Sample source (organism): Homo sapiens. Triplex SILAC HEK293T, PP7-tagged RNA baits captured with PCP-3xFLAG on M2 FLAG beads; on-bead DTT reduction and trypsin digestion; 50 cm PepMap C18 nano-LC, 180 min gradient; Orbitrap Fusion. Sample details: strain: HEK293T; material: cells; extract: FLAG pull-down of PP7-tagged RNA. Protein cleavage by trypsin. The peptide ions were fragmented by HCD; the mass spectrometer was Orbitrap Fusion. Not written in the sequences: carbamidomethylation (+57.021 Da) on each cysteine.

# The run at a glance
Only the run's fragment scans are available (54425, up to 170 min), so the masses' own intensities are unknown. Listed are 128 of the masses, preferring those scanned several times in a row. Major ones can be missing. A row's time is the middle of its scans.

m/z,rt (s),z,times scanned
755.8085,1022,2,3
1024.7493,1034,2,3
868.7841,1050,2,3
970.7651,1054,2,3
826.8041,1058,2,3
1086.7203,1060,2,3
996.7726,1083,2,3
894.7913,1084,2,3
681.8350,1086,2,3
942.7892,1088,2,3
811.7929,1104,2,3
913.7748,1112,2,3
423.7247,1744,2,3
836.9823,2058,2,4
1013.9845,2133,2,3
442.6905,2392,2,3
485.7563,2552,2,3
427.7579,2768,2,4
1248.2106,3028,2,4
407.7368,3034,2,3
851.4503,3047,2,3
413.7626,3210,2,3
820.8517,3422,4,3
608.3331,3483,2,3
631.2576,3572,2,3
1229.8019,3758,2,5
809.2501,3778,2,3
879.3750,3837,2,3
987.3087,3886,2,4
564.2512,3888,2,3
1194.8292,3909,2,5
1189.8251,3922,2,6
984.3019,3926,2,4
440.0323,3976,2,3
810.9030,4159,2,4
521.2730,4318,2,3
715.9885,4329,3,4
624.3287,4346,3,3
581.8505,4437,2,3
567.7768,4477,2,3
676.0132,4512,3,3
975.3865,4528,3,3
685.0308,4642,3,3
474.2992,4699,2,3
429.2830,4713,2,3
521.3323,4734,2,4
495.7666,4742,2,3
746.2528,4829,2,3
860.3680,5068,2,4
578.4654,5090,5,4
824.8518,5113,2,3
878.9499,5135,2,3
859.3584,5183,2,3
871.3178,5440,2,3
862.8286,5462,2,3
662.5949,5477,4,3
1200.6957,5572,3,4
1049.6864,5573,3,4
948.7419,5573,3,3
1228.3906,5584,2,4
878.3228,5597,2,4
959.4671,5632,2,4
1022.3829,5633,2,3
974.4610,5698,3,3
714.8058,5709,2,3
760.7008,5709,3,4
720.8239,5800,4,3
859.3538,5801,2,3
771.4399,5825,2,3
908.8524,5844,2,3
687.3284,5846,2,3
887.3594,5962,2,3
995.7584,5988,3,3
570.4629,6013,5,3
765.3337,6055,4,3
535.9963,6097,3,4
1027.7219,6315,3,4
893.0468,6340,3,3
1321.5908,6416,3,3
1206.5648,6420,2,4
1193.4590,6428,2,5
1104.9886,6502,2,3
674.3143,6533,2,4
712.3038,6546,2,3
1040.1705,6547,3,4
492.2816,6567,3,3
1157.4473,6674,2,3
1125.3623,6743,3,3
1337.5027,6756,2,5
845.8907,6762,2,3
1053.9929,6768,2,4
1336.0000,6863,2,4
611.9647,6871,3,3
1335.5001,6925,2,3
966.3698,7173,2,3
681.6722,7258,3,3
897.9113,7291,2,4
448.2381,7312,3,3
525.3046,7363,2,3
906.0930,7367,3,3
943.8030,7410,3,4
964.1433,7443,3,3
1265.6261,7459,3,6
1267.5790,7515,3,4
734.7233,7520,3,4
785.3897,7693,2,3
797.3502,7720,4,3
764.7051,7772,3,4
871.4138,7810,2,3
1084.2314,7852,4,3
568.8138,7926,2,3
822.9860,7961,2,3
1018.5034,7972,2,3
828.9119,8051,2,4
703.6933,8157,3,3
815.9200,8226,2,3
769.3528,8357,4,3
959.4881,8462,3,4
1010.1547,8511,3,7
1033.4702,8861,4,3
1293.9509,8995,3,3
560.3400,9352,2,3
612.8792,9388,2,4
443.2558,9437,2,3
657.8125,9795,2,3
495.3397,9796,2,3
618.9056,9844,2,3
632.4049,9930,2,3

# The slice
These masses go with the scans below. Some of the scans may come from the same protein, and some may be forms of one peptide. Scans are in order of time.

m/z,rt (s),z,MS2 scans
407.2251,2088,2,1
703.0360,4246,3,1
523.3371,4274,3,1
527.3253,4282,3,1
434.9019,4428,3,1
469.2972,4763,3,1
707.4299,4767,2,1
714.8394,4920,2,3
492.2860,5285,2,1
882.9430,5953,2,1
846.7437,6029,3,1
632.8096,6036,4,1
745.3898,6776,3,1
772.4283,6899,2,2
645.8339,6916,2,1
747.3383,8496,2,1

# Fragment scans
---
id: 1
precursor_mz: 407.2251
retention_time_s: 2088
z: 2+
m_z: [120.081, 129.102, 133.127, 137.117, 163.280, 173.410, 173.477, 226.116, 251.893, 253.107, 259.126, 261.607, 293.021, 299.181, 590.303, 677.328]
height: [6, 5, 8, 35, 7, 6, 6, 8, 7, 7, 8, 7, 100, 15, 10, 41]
Candidates, best first: {"K(+8)SSGFSGK(+8)": "probable, 85%"}
From: Probable ATP-dependent RNA helicase DDX46 (DDX46, Q7L014)
Peaks accounted for:
* 299.181 = y3 +SGK(+8)
* 590.303 = y6 +SGF
* 677.328 = y7 +S
* 137.117 = y1-H2O
* 120.081 = immonium F

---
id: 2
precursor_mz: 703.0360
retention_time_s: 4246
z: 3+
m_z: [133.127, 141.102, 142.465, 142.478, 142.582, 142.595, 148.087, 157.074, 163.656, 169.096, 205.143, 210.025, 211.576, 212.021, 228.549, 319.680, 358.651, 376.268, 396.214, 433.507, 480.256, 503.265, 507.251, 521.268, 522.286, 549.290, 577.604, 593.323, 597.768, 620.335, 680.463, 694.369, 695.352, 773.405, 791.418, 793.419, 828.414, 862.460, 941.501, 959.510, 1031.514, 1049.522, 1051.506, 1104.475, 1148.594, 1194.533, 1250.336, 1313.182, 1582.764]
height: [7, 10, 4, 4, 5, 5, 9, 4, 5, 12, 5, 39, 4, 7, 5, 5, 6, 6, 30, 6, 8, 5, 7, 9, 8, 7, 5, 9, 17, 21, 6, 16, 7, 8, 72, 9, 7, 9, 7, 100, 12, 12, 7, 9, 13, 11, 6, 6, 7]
Candidates, best first: {"VK(+4)DMAAPGTSSVPAPTAGNAEK(+4)": "probable, 90%"}
From: Probable ATP-dependent RNA helicase DDX46 (DDX46, Q7L014)
Peaks accounted for:
* 522.286 = y5
* 593.323 = y6 +A
* 694.369 = y7 +T
* 791.418 = y8 +P
* 396.214 = y8^2
* 862.460 = y9 +A
* 959.510 = y10 +P
* 480.256 = y10^2
* 549.290 = b5
* 620.335 = b6 +A
* 1049.522 = b11
* 1148.594 = b12 +V
* 793.419 = b17^2
* 133.127 = y1-H2O
* 773.405 = y8-H2O
* 941.501 = y10-H2O
* 1031.514 = b11-H2O
* 141.102 = internal AP-CO
* 169.096 = internal AP

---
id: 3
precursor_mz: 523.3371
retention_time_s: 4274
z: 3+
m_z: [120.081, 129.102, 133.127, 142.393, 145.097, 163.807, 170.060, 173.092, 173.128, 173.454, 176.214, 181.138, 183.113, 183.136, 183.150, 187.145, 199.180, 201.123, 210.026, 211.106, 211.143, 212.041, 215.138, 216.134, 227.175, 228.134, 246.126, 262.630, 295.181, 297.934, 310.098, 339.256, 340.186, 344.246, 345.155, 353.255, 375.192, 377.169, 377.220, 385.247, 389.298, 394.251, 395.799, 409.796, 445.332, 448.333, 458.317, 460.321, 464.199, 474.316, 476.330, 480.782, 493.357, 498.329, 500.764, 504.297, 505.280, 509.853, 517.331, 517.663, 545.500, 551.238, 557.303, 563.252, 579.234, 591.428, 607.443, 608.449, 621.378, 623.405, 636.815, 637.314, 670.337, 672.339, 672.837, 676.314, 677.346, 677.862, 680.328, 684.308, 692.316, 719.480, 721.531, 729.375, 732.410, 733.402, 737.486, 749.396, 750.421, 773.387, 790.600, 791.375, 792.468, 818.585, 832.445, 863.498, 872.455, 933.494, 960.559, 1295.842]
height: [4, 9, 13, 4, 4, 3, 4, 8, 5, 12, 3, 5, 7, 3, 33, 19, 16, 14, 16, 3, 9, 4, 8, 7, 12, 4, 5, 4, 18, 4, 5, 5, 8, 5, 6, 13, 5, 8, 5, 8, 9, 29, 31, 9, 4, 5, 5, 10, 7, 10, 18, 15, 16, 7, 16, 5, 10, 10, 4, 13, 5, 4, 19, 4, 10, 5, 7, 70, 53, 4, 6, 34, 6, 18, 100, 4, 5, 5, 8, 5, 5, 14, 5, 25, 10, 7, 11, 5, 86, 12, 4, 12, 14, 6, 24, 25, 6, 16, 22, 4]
Candidates, best first: {"R(+6)ILSK(+4)PIEVQVGGR(+6)": "secure, 99%"}
From: Probable ATP-dependent RNA helicase DDX46 (DDX46, Q7L014)
Peaks accounted for:
* 181.138 = y1 +R(+6)
* 295.181 = y3 +GG
* 394.251 = y4 +V
* 621.378 = y6 +VQ
* 750.421 = y7 +E
* 863.498 = y8 +I
* 960.559 = y9 +P
* 480.782 = y9^2
* 389.298 = b3 +R(+6)IL
* 476.330 = b4 +S
* 608.449 = b5 +K(+4)
* 353.255 = b6^2 +P
* 818.585 = b7 +I
* 409.796 = b7^2
* 474.316 = b8^2 +E
* 377.220 = y4-NH3
* 505.280 = y5-NH3
* 732.410 = y7-H2O
* 458.317 = b4-H2O
* 591.428 = b5-NH3
* 344.246 = b6-H2O^2
* 448.333 = a4
* 517.331 = precursor-H2O^3
* 517.663 = precursor-NH3^3
* 340.186 = internal PIE

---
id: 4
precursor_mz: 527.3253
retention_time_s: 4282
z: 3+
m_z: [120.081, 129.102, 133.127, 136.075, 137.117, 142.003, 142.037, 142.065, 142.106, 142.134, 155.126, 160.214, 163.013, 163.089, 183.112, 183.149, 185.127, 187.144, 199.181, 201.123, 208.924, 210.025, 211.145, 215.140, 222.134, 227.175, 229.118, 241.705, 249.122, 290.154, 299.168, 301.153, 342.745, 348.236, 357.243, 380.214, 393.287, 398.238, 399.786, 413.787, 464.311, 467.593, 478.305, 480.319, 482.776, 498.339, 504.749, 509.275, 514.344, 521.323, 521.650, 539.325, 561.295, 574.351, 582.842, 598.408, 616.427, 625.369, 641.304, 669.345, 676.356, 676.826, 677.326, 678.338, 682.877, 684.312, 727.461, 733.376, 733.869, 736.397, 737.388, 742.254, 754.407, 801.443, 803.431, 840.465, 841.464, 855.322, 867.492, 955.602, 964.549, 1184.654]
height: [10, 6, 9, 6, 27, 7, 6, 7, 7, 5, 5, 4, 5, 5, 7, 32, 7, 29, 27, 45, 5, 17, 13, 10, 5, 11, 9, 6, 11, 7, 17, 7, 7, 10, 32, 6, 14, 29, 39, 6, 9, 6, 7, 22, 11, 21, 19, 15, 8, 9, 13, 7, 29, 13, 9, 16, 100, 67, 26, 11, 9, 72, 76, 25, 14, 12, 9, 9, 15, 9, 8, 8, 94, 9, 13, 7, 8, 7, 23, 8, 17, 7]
Candidates, best first: {"R(+10)ILSK(+8)PIEVQVGGR(+10)": "secure, 99%"}
From: Probable ATP-dependent RNA helicase DDX46 (DDX46, Q7L014)
Peaks accounted for:
* 185.127 = y1 +R(+10)
* 299.168 = y3 +GG
* 398.238 = y4 +V
* 625.369 = y6 +VQ
* 754.407 = y7 +E
* 867.492 = y8 +I
* 964.549 = y9 +P
* 482.776 = y9^2
* 393.287 = b3 +R(+10)IL
* 480.319 = b4 +S
* 616.427 = b5 +K(+8)
* 357.243 = b6^2 +P
* 413.787 = b7^2 +I
* 955.602 = b8 +E
* 478.305 = b8^2
* 509.275 = y5-NH3
* 736.397 = y7-H2O
* 737.388 = y7-NH3
* 598.408 = b5-H2O
* 348.236 = b6-H2O^2
* 521.323 = precursor-H2O^3
* 521.650 = precursor-NH3^3

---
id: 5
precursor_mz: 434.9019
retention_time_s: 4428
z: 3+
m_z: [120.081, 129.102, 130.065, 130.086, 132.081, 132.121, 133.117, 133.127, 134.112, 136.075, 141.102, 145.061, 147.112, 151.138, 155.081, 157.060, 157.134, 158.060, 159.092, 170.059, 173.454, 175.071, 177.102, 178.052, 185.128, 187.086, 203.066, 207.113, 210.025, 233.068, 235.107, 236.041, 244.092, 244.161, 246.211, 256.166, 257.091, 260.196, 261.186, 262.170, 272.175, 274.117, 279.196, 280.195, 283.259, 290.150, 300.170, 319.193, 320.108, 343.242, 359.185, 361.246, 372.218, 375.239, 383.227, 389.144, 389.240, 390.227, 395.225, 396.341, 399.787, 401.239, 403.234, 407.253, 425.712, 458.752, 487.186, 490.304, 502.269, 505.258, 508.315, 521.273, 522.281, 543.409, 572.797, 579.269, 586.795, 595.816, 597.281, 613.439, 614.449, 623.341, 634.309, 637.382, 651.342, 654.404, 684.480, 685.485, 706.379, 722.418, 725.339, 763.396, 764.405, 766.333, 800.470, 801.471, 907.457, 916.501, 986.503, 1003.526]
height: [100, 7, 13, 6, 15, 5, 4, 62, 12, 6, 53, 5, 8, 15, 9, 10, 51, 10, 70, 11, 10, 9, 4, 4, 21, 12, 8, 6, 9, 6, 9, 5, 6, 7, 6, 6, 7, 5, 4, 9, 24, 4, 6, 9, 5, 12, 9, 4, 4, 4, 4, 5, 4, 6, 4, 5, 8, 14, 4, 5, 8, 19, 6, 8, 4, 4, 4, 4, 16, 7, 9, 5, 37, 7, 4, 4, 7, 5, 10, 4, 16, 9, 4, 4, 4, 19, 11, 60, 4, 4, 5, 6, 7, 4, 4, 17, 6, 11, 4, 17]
Candidates, best first: {"LWSDFK(+4)DQQK(+4)": "secure, 99%"}
From: Probable ATP-dependent RNA helicase DDX46 (DDX46, Q7L014)
Peaks accounted for:
* 151.138 = y1 +K(+4)
* 279.196 = y2 +Q
* 407.253 = y3 +Q
* 522.281 = y4 +D
* 654.404 = y5 +K(+4)
* 801.471 = y6 +F
* 401.239 = y6^2
* 916.501 = y7 +D
* 458.752 = y7^2
* 1003.526 = y8 +S
* 502.269 = y8^2
* 300.170 = b2 +LW
* 133.127 = y1-H2O
* 134.112 = y1-NH3
* 261.186 = y2-H2O
* 262.170 = y2-NH3
* 390.227 = y3-NH3
* 505.258 = y4-NH3
* 319.193 = y5-NH3^2
* 986.503 = y8-NH3
* 586.795 = y9-NH3^2
* 272.175 = a2
* 389.144 = internal WSD
* 395.225 = internal DFK(+4)
* 120.081 = immonium F
* 159.092 = immonium W

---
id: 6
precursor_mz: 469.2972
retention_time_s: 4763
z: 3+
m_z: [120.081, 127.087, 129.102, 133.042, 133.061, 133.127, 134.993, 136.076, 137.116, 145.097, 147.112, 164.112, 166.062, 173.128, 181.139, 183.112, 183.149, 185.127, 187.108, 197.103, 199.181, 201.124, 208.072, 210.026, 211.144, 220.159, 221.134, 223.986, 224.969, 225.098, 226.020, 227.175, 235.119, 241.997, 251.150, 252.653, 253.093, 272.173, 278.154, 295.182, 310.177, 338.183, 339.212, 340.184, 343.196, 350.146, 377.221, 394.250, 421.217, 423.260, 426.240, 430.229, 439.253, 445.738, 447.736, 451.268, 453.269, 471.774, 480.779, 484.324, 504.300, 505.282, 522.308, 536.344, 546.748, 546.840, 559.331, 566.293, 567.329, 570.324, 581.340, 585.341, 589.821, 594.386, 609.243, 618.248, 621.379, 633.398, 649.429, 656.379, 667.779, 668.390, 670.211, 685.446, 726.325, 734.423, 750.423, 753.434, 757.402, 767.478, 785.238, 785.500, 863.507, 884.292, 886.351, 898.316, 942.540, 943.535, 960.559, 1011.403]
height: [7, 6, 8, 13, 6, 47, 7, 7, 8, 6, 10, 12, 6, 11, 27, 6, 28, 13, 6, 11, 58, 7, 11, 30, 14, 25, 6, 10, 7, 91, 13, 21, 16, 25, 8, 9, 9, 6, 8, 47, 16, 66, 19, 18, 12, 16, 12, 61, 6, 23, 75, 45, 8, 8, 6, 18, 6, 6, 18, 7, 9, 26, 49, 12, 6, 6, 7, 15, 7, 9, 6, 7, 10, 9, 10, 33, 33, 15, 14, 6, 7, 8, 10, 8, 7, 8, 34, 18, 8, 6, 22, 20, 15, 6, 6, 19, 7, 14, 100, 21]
Compared with scan 3, this peptide measures about 162.12 Da lighter. Recurring here: that scan's y1, y3, y4, y6, y7, y8, y9 and y9^2. Shifted by that mass: that scan's b3 to 227.175 (b2 here).
Candidates, best first: {"ILSK(+4)PIEVQVGGR(+6)": "secure, 99%"}
From: Probable ATP-dependent RNA helicase DDX46 (DDX46, Q7L014)
Peaks accounted for:
* 181.139 = y1 +R(+6)
* 295.182 = y3 +GG
* 394.250 = y4 +V
* 522.308 = y5 +Q
* 621.379 = y6 +V
* 750.423 = y7 +E
* 863.507 = y8 +I
* 960.559 = y9 +P
* 480.779 = y9^2
* 546.840 = y10^2 +K(+4)
* 227.175 = b2 +IL
* 785.500 = b7
* 164.112 = y1-NH3
* 221.134 = y2-NH3
* 278.154 = y3-NH3
* 377.221 = y4-NH3
* 505.282 = y5-NH3
* 942.540 = y9-H2O
* 943.535 = y9-NH3
* 471.774 = y9-H2O^2
* 199.181 = a2
* 340.184 = internal PIE
* 439.253 = internal PIEV

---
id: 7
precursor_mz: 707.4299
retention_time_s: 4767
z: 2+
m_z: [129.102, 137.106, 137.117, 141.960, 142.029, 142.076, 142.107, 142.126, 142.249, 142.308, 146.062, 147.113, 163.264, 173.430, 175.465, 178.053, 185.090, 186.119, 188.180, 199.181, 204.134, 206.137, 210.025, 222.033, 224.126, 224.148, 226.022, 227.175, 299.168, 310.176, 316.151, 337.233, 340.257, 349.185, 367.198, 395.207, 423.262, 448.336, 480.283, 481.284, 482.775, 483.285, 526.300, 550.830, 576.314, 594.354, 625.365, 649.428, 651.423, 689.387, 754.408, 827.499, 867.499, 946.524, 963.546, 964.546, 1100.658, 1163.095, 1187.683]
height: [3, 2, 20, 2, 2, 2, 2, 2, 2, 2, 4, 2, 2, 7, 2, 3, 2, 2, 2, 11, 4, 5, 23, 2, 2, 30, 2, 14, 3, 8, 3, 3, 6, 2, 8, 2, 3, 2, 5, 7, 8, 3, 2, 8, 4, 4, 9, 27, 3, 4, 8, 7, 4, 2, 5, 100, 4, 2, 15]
Compared with scan 4, this peptide measures about 166.11 Da lighter. The peaks in common include scan 4's y3, y6, y7, y8, y9 and y9^2. Shifted by that mass: that scan's b3 to 227.175 (b2 here).
Candidates, best first: {"ILSK(+8)PIEVQVGGR(+10)": "secure, 99%"}
From: Probable ATP-dependent RNA helicase DDX46 (DDX46, Q7L014)
Peaks accounted for:
* 299.168 = y3 +GGR(+10)
* 526.300 = y5 +QV
* 625.365 = y6 +V
* 754.408 = y7 +E
* 867.499 = y8 +I
* 964.546 = y9 +P
* 482.775 = y9^2
* 1100.658 = y10 +K(+8)
* 550.830 = y10^2
* 1187.683 = y11 +S
* 594.354 = y11^2
* 227.175 = b2 +IL
* 946.524 = y9-H2O
* 199.181 = a2
* 206.137 = internal SK(+8)-H2O
* 224.148 = internal SK(+8)
* 337.233 = internal LSK(+8)

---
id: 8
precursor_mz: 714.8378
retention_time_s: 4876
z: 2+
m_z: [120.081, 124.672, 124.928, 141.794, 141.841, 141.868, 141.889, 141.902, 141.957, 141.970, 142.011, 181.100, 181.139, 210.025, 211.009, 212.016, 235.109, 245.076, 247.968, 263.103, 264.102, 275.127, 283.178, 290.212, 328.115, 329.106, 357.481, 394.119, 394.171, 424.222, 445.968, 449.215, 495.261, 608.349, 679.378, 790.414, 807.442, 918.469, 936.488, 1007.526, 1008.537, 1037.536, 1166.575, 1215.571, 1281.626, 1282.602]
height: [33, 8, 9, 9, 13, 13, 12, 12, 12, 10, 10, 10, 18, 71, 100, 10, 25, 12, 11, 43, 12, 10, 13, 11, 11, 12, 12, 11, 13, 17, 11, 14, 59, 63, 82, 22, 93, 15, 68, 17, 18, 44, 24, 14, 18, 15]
Candidates, best first: {"FDETEQALANER(+6)": "secure, 99%"}
From: Probable ATP-dependent RNA helicase DDX46 (DDX46, Q7L014)
Peaks accounted for:
* 181.139 = y1 +R(+6)
* 424.222 = y3 +NE
* 495.261 = y4 +A
* 608.349 = y5 +L
* 679.378 = y6 +A
* 807.442 = y7 +Q
* 936.488 = y8 +E
* 1037.536 = y9 +T
* 1166.575 = y10 +E
* 1281.626 = y11 +D
* 263.103 = b2 +FD
* 790.414 = y7-NH3
* 918.469 = y8-H2O
* 235.109 = a2
* 245.076 = internal DE
* 120.081 = immonium F

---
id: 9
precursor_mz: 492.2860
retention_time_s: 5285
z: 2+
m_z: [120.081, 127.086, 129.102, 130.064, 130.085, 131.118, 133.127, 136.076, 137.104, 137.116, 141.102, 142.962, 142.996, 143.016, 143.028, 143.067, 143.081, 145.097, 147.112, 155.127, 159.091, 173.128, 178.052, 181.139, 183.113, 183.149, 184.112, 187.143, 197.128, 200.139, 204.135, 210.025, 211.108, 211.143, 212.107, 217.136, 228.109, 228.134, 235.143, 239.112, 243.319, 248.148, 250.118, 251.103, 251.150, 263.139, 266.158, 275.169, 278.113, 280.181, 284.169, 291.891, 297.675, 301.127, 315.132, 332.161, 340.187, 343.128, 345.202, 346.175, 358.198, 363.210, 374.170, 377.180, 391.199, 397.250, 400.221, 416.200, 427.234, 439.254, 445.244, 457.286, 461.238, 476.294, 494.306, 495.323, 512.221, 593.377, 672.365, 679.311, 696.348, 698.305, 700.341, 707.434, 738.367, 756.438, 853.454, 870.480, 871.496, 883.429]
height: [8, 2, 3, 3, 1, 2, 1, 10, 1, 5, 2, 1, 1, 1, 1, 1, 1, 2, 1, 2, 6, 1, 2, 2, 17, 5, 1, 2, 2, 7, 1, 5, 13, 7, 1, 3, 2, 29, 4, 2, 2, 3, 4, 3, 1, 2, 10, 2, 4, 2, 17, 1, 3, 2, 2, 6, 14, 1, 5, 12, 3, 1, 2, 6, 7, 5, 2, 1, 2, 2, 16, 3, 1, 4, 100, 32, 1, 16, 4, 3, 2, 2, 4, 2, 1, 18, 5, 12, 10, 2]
Candidates, best first: {"LNYVPLEK(+8)": "secure, 99%"}
From: Probable ATP-dependent RNA helicase DDX46 (DDX46, Q7L014)
Peaks accounted for:
* 155.127 = y1 +K(+8)
* 284.169 = y2 +E
* 397.250 = y3 +L
* 494.306 = y4 +P
* 593.377 = y5 +V
* 756.438 = y6 +Y
* 870.480 = y7 +N
* 228.134 = b2 +LN
* 391.199 = b3 +Y
* 137.116 = y1-H2O
* 266.158 = y2-H2O
* 476.294 = y4-H2O
* 853.454 = y7-NH3
* 427.234 = y7-NH3^2
* 211.108 = b2-NH3
* 374.170 = b3-NH3
* 200.139 = a2
* 183.149 = internal PL-CO
* 197.128 = internal VP
* 211.143 = internal PL
* 235.143 = internal YV-CO
* 250.118 = internal NY-CO
* 263.139 = internal YV
* 278.113 = internal NY
* 340.187 = internal PLE
* 377.180 = internal NYV
* 439.254 = internal VPLE
* 136.076 = immonium Y

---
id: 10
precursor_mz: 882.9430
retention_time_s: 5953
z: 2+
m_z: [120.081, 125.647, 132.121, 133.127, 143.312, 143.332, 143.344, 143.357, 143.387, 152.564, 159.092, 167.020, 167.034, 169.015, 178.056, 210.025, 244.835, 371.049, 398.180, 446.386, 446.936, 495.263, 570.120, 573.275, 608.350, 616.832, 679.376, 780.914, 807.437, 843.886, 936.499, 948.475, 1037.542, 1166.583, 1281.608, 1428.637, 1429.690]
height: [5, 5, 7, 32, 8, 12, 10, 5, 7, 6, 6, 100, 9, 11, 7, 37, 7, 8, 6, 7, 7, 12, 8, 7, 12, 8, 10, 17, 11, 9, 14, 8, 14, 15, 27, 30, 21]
Relative to scan 8, this peptide measures about 336.21 Da heavier. Recurring here: scan 8's y4, y5, y6, y7, y8, y9, y10 and y11.
Candidates, best first: {"GFK(+4)FDETEQALANER(+6)": "secure, 99%"}
From: Probable ATP-dependent RNA helicase DDX46 (DDX46, Q7L014)
Peaks accounted for:
* 495.263 = y4
* 608.350 = y5 +L
* 679.376 = y6 +A
* 807.437 = y7 +Q
* 936.499 = y8 +E
* 1037.542 = y9 +T
* 1166.583 = y10 +E
* 1281.608 = y11 +D
* 780.914 = y13^2 +K(+4)F
* 120.081 = immonium F

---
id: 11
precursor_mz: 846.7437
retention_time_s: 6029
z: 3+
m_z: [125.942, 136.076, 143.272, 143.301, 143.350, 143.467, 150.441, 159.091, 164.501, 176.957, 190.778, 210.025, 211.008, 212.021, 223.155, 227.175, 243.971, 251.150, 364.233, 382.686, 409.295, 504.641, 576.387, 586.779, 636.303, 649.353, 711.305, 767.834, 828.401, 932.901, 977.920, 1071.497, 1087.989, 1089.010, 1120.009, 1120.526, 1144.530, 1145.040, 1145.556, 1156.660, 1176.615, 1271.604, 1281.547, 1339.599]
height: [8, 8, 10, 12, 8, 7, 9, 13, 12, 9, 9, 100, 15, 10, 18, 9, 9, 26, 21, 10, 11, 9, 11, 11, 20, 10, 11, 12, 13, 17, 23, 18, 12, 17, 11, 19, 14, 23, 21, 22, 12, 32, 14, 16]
Candidates, best first: {"HLILVVNYSCPNHYEDYVHR(+10)": "uncertain, 60%"}
From: Probable ATP-dependent RNA helicase DDX46 (DDX46, Q7L014), if the peptide is right
Peaks accounted for:
* 828.401 = y6
* 1339.599 = y10
* 1087.989 = y17^2
* 1144.530 = y18^2 +I
* 251.150 = b2 +HL
* 364.233 = b3 +I
* 576.387 = b5 +LV
* 223.155 = a2
* 136.076 = immonium Y
* 1145.040 = y18^2+i

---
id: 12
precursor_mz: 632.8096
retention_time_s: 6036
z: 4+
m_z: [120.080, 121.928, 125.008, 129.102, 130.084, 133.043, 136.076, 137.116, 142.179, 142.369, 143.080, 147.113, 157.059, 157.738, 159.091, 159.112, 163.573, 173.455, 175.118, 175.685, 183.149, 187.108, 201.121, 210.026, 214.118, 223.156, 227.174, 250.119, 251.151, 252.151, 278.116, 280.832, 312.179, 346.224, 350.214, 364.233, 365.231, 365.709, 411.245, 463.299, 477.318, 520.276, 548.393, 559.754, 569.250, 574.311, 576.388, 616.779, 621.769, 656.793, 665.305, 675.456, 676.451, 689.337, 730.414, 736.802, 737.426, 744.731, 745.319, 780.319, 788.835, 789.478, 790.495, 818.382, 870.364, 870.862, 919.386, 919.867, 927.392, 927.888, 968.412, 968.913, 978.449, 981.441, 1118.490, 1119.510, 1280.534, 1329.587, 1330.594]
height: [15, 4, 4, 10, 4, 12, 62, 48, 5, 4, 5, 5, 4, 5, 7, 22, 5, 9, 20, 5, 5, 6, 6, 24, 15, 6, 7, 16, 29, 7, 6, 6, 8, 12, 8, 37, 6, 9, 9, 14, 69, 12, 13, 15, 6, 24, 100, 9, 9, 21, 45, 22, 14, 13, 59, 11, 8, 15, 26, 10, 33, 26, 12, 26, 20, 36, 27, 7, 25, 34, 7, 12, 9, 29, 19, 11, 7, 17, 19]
Candidates, best first: {"HLILVVNYSCPNHYEDYVHR": "secure, 99%"}
From: Probable ATP-dependent RNA helicase DDX46 (DDX46, Q7L014)
Peaks accounted for:
* 175.118 = y1 +R
* 312.179 = y2 +H
* 411.245 = y3 +V
* 574.311 = y4 +Y
* 689.337 = y5 +D
* 818.382 = y6 +E
* 981.441 = y7 +Y
* 1118.490 = y8 +H
* 559.754 = y8^2
* 616.779 = y9^2 +N
* 1329.587 = y10 +P
* 665.305 = y10^2
* 745.319 = y11^2 +C
* 788.835 = y12^2 +S
* 870.364 = y13^2 +Y
* 927.392 = y14^2 +N
* 251.151 = b2 +HL
* 364.233 = b3 +I
* 477.318 = b4 +L
* 576.388 = b5 +V
* 675.456 = b6 +V
* 656.793 = y10-NH3^2
* 736.802 = y11-NH3^2
* 780.319 = y12-NH3^2
* 968.412 = y15-NH3^2
* 346.224 = b3-H2O
* 223.156 = a2
* 548.393 = a5
* 214.118 = internal VN
* 227.174 = internal LI
* 250.119 = internal NY-CO
* 278.116 = internal NY
* 133.043 = immonium C(cam)
* 136.076 = immonium Y
* 870.862 = y13^2+i
* 927.888 = y14^2+i
* 968.913 = y15-NH3^2+i
* 1330.594 = y10+i

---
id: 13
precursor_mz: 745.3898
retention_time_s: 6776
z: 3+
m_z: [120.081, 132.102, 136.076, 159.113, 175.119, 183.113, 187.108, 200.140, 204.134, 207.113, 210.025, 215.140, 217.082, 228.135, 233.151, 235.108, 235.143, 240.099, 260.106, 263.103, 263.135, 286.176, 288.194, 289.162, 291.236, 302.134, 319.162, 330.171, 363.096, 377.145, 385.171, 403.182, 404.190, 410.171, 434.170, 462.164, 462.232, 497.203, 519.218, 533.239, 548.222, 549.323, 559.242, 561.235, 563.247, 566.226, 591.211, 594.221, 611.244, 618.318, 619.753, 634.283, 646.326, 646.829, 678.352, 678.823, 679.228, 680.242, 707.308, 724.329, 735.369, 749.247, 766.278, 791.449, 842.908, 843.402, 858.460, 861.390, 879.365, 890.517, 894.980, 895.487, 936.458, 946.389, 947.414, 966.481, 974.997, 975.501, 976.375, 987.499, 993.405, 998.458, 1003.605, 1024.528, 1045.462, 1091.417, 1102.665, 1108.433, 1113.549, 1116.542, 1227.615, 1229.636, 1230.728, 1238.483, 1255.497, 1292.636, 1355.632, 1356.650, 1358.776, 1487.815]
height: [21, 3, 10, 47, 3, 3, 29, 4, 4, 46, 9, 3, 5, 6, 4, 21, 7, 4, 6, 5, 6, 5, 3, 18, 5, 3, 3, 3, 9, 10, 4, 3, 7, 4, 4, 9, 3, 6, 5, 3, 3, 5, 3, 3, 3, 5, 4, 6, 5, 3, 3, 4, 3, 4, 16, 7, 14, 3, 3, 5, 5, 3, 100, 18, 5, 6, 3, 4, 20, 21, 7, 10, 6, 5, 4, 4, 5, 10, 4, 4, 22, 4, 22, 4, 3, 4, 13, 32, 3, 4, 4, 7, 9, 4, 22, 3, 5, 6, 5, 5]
Candidates, best first: {"SVVCSDVEQQVIVIEEEK(+8)K(+8)": "secure, 99%"}
From: Probable ATP-dependent RNA helicase DDX46 (DDX46, Q7L014)
Peaks accounted for:
* 291.236 = y2 +K(+8)K(+8)
* 549.323 = y4 +EE
* 791.449 = y6 +IE
* 890.517 = y7 +V
* 1003.605 = y8 +I
* 1102.665 = y9 +V
* 1230.728 = y10 +Q
* 1358.776 = y11 +Q
* 1487.815 = y12 +E
* 894.980 = y15^2 +SDV
* 974.997 = y16^2 +C
* 1024.528 = y17^2 +V
* 187.108 = b2 +SV
* 286.176 = b3 +V
* 533.239 = b5 +CS
* 966.481 = y16-NH3^2
* 159.113 = a2
* 302.134 = internal SDV
* 363.096 = internal CSD
* 462.164 = internal VCSD
* 895.487 = y15^2+i
* 975.501 = y16^2+i

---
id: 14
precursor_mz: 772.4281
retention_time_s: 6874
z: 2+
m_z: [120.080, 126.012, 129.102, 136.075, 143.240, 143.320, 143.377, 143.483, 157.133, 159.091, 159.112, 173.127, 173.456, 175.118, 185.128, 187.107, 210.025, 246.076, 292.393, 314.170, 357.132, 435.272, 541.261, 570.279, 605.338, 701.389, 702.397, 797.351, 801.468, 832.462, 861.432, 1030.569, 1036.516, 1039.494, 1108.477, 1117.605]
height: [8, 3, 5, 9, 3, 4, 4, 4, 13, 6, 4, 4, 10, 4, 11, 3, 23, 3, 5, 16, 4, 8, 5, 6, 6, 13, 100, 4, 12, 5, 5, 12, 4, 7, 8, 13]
Candidates, best first: {"ALELSGTAVPPDLEK(+4)": "secure, 99%"}
From: Probable ATP-dependent RNA helicase DDX46 (DDX46, Q7L014)
Peaks accounted for:
* 605.338 = y5
* 702.397 = y6 +P
* 801.468 = y7 +V
* 1030.569 = y10 +GTA
* 1117.605 = y11 +S
* 185.128 = b2 +AL
* 314.170 = b3 +E
* 157.133 = a2

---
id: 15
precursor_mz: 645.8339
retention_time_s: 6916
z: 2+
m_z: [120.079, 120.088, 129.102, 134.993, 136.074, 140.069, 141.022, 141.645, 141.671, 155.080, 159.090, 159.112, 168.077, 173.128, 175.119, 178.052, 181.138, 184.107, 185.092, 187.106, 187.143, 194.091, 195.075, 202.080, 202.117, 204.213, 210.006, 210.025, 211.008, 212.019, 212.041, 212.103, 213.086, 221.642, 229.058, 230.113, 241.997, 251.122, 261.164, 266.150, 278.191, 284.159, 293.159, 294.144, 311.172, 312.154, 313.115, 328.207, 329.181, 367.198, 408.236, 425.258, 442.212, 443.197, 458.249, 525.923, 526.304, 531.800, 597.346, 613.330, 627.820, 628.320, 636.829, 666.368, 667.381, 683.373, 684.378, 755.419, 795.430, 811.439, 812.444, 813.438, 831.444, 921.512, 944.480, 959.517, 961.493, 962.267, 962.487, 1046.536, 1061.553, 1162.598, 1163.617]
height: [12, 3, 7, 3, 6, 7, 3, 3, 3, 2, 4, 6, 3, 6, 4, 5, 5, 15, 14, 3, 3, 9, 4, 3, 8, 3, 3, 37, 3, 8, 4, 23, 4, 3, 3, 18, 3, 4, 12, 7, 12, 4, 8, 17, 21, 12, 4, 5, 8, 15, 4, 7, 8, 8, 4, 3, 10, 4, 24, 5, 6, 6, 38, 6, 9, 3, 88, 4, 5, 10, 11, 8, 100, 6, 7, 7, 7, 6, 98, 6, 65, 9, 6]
Candidates, best first: {"QTVMFSATFPR(+6)": "secure, 99%"}
From: Probable ATP-dependent RNA helicase DDX46 (DDX46, Q7L014)
Peaks accounted for:
* 181.138 = y1 +R(+6)
* 278.191 = y2 +P
* 425.258 = y3 +F
* 526.304 = y4 +T
* 597.346 = y5 +A
* 684.378 = y6 +S
* 831.444 = y7 +F
* 962.487 = y8 +M
* 1061.553 = y9 +V
* 1162.598 = y10 +T
* 230.113 = b2 +QT
* 329.181 = b3 +V
* 261.164 = y2-NH3
* 408.236 = y3-NH3
* 666.368 = y6-H2O
* 813.438 = y7-H2O
* 944.480 = y8-H2O
* 212.103 = b2-H2O
* 213.086 = b2-NH3
* 311.172 = b3-H2O
* 312.154 = b3-NH3
* 442.212 = b4-H2O
* 443.197 = b4-NH3
* 202.117 = a2
* 636.829 = precursor-H2O^2
* 120.079 = immonium F

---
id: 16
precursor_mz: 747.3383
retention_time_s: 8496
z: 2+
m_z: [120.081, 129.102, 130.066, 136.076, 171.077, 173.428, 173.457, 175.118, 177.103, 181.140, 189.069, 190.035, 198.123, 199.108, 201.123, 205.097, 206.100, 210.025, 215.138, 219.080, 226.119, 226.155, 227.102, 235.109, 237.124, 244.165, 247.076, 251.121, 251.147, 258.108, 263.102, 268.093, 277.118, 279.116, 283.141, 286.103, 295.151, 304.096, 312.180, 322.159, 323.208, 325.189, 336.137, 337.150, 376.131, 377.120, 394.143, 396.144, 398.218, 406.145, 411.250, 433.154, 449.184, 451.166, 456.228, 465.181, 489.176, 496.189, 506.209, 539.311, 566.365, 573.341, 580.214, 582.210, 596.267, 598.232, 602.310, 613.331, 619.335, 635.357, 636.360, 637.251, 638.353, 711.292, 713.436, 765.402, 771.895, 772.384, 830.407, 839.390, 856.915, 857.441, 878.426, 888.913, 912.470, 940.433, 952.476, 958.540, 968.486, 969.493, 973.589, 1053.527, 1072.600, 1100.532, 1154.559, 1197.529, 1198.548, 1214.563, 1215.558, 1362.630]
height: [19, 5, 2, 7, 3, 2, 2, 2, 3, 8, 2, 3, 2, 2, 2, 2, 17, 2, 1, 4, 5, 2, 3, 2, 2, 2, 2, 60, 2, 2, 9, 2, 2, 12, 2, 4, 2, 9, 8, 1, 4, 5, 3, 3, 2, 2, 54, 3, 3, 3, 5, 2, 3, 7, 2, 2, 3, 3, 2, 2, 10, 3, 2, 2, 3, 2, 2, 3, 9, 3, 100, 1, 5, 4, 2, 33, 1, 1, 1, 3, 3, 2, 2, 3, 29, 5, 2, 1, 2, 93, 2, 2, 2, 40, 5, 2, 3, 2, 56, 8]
Candidates, best first: {"MFDMGFEPQVMR(+6)": "secure, 99%"}
From: Probable ATP-dependent RNA helicase DDX46 (DDX46, Q7L014)
Peaks accounted for:
* 181.140 = y1 +R(+6)
* 312.180 = y2 +M
* 411.250 = y3 +V
* 539.311 = y4 +Q
* 636.360 = y5 +P
* 765.402 = y6 +E
* 912.470 = y7 +F
* 969.493 = y8 +G
* 1100.532 = y9 +M
* 1215.558 = y10 +D
* 1362.630 = y11 +F
* 279.116 = b2 +MF
* 394.143 = b3 +D
* 582.210 = b5 +MG
* 295.151 = y2-NH3
* 619.335 = y5-NH3
* 376.131 = b3-H2O
* 251.121 = a2
* 177.103 = internal GF-CO
* 189.069 = internal MG
* 198.123 = internal PQ-CO
* 199.108 = internal EP-CO
* 205.097 = internal GF
* 219.080 = internal DM-CO
* 226.119 = internal PQ
* 227.102 = internal EP
* 235.109 = internal FD-CO
* 247.076 = internal DM
* 263.102 = internal FD
* 277.118 = internal FE
* 304.096 = internal DMG
* 325.189 = internal PQV
* 336.137 = internal MGF
* 451.166 = internal FDMG
* 456.228 = internal PQVM
* 465.181 = internal MGFE
* 120.081 = immonium F

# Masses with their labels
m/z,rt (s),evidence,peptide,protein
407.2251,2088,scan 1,K(+8)SSGFSGK(+8),DDX46
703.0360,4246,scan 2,VK(+4)DMAAPGTSSVPAPTAGNAEK(+4),DDX46
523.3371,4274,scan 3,R(+6)ILSK(+4)PIEVQVGGR(+6),DDX46
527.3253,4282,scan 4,R(+10)ILSK(+8)PIEVQVGGR(+10),DDX46
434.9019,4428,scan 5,LWSDFK(+4)DQQK(+4),DDX46
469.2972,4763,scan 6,ILSK(+4)PIEVQVGGR(+6),DDX46
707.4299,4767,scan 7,ILSK(+8)PIEVQVGGR(+10),DDX46
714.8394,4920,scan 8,FDETEQALANER(+6),DDX46
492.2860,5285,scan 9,LNYVPLEK(+8),DDX46
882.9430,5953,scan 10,GFK(+4)FDETEQALANER(+6),DDX46
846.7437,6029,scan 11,HLILVVNYSCPNHYEDYVHR(+10) (uncertain),"DDX46, if the peptide is right"
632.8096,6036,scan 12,HLILVVNYSCPNHYEDYVHR,DDX46
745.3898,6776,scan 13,SVVCSDVEQQVIVIEEEK(+8)K(+8),DDX46
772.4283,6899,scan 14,ALELSGTAVPPDLEK(+4),DDX46
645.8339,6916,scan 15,QTVMFSATFPR(+6),DDX46
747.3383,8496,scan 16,MFDMGFEPQVMR(+6),DDX46

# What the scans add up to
- Scans 1, 2, 3, 4, 5, 6, 7, 8, 9, 10, 12, 13, 14, 15 and 16: 13 peptides of Probable ATP-dependent RNA helicase DDX46 (DDX46, Q7L014). These scans cover residues 534-545, 555-565, 573-605, 687-706, 737-761, 769-791, 827-848 and 908-915 of its 1031 residues. Scan 11 may belong here too.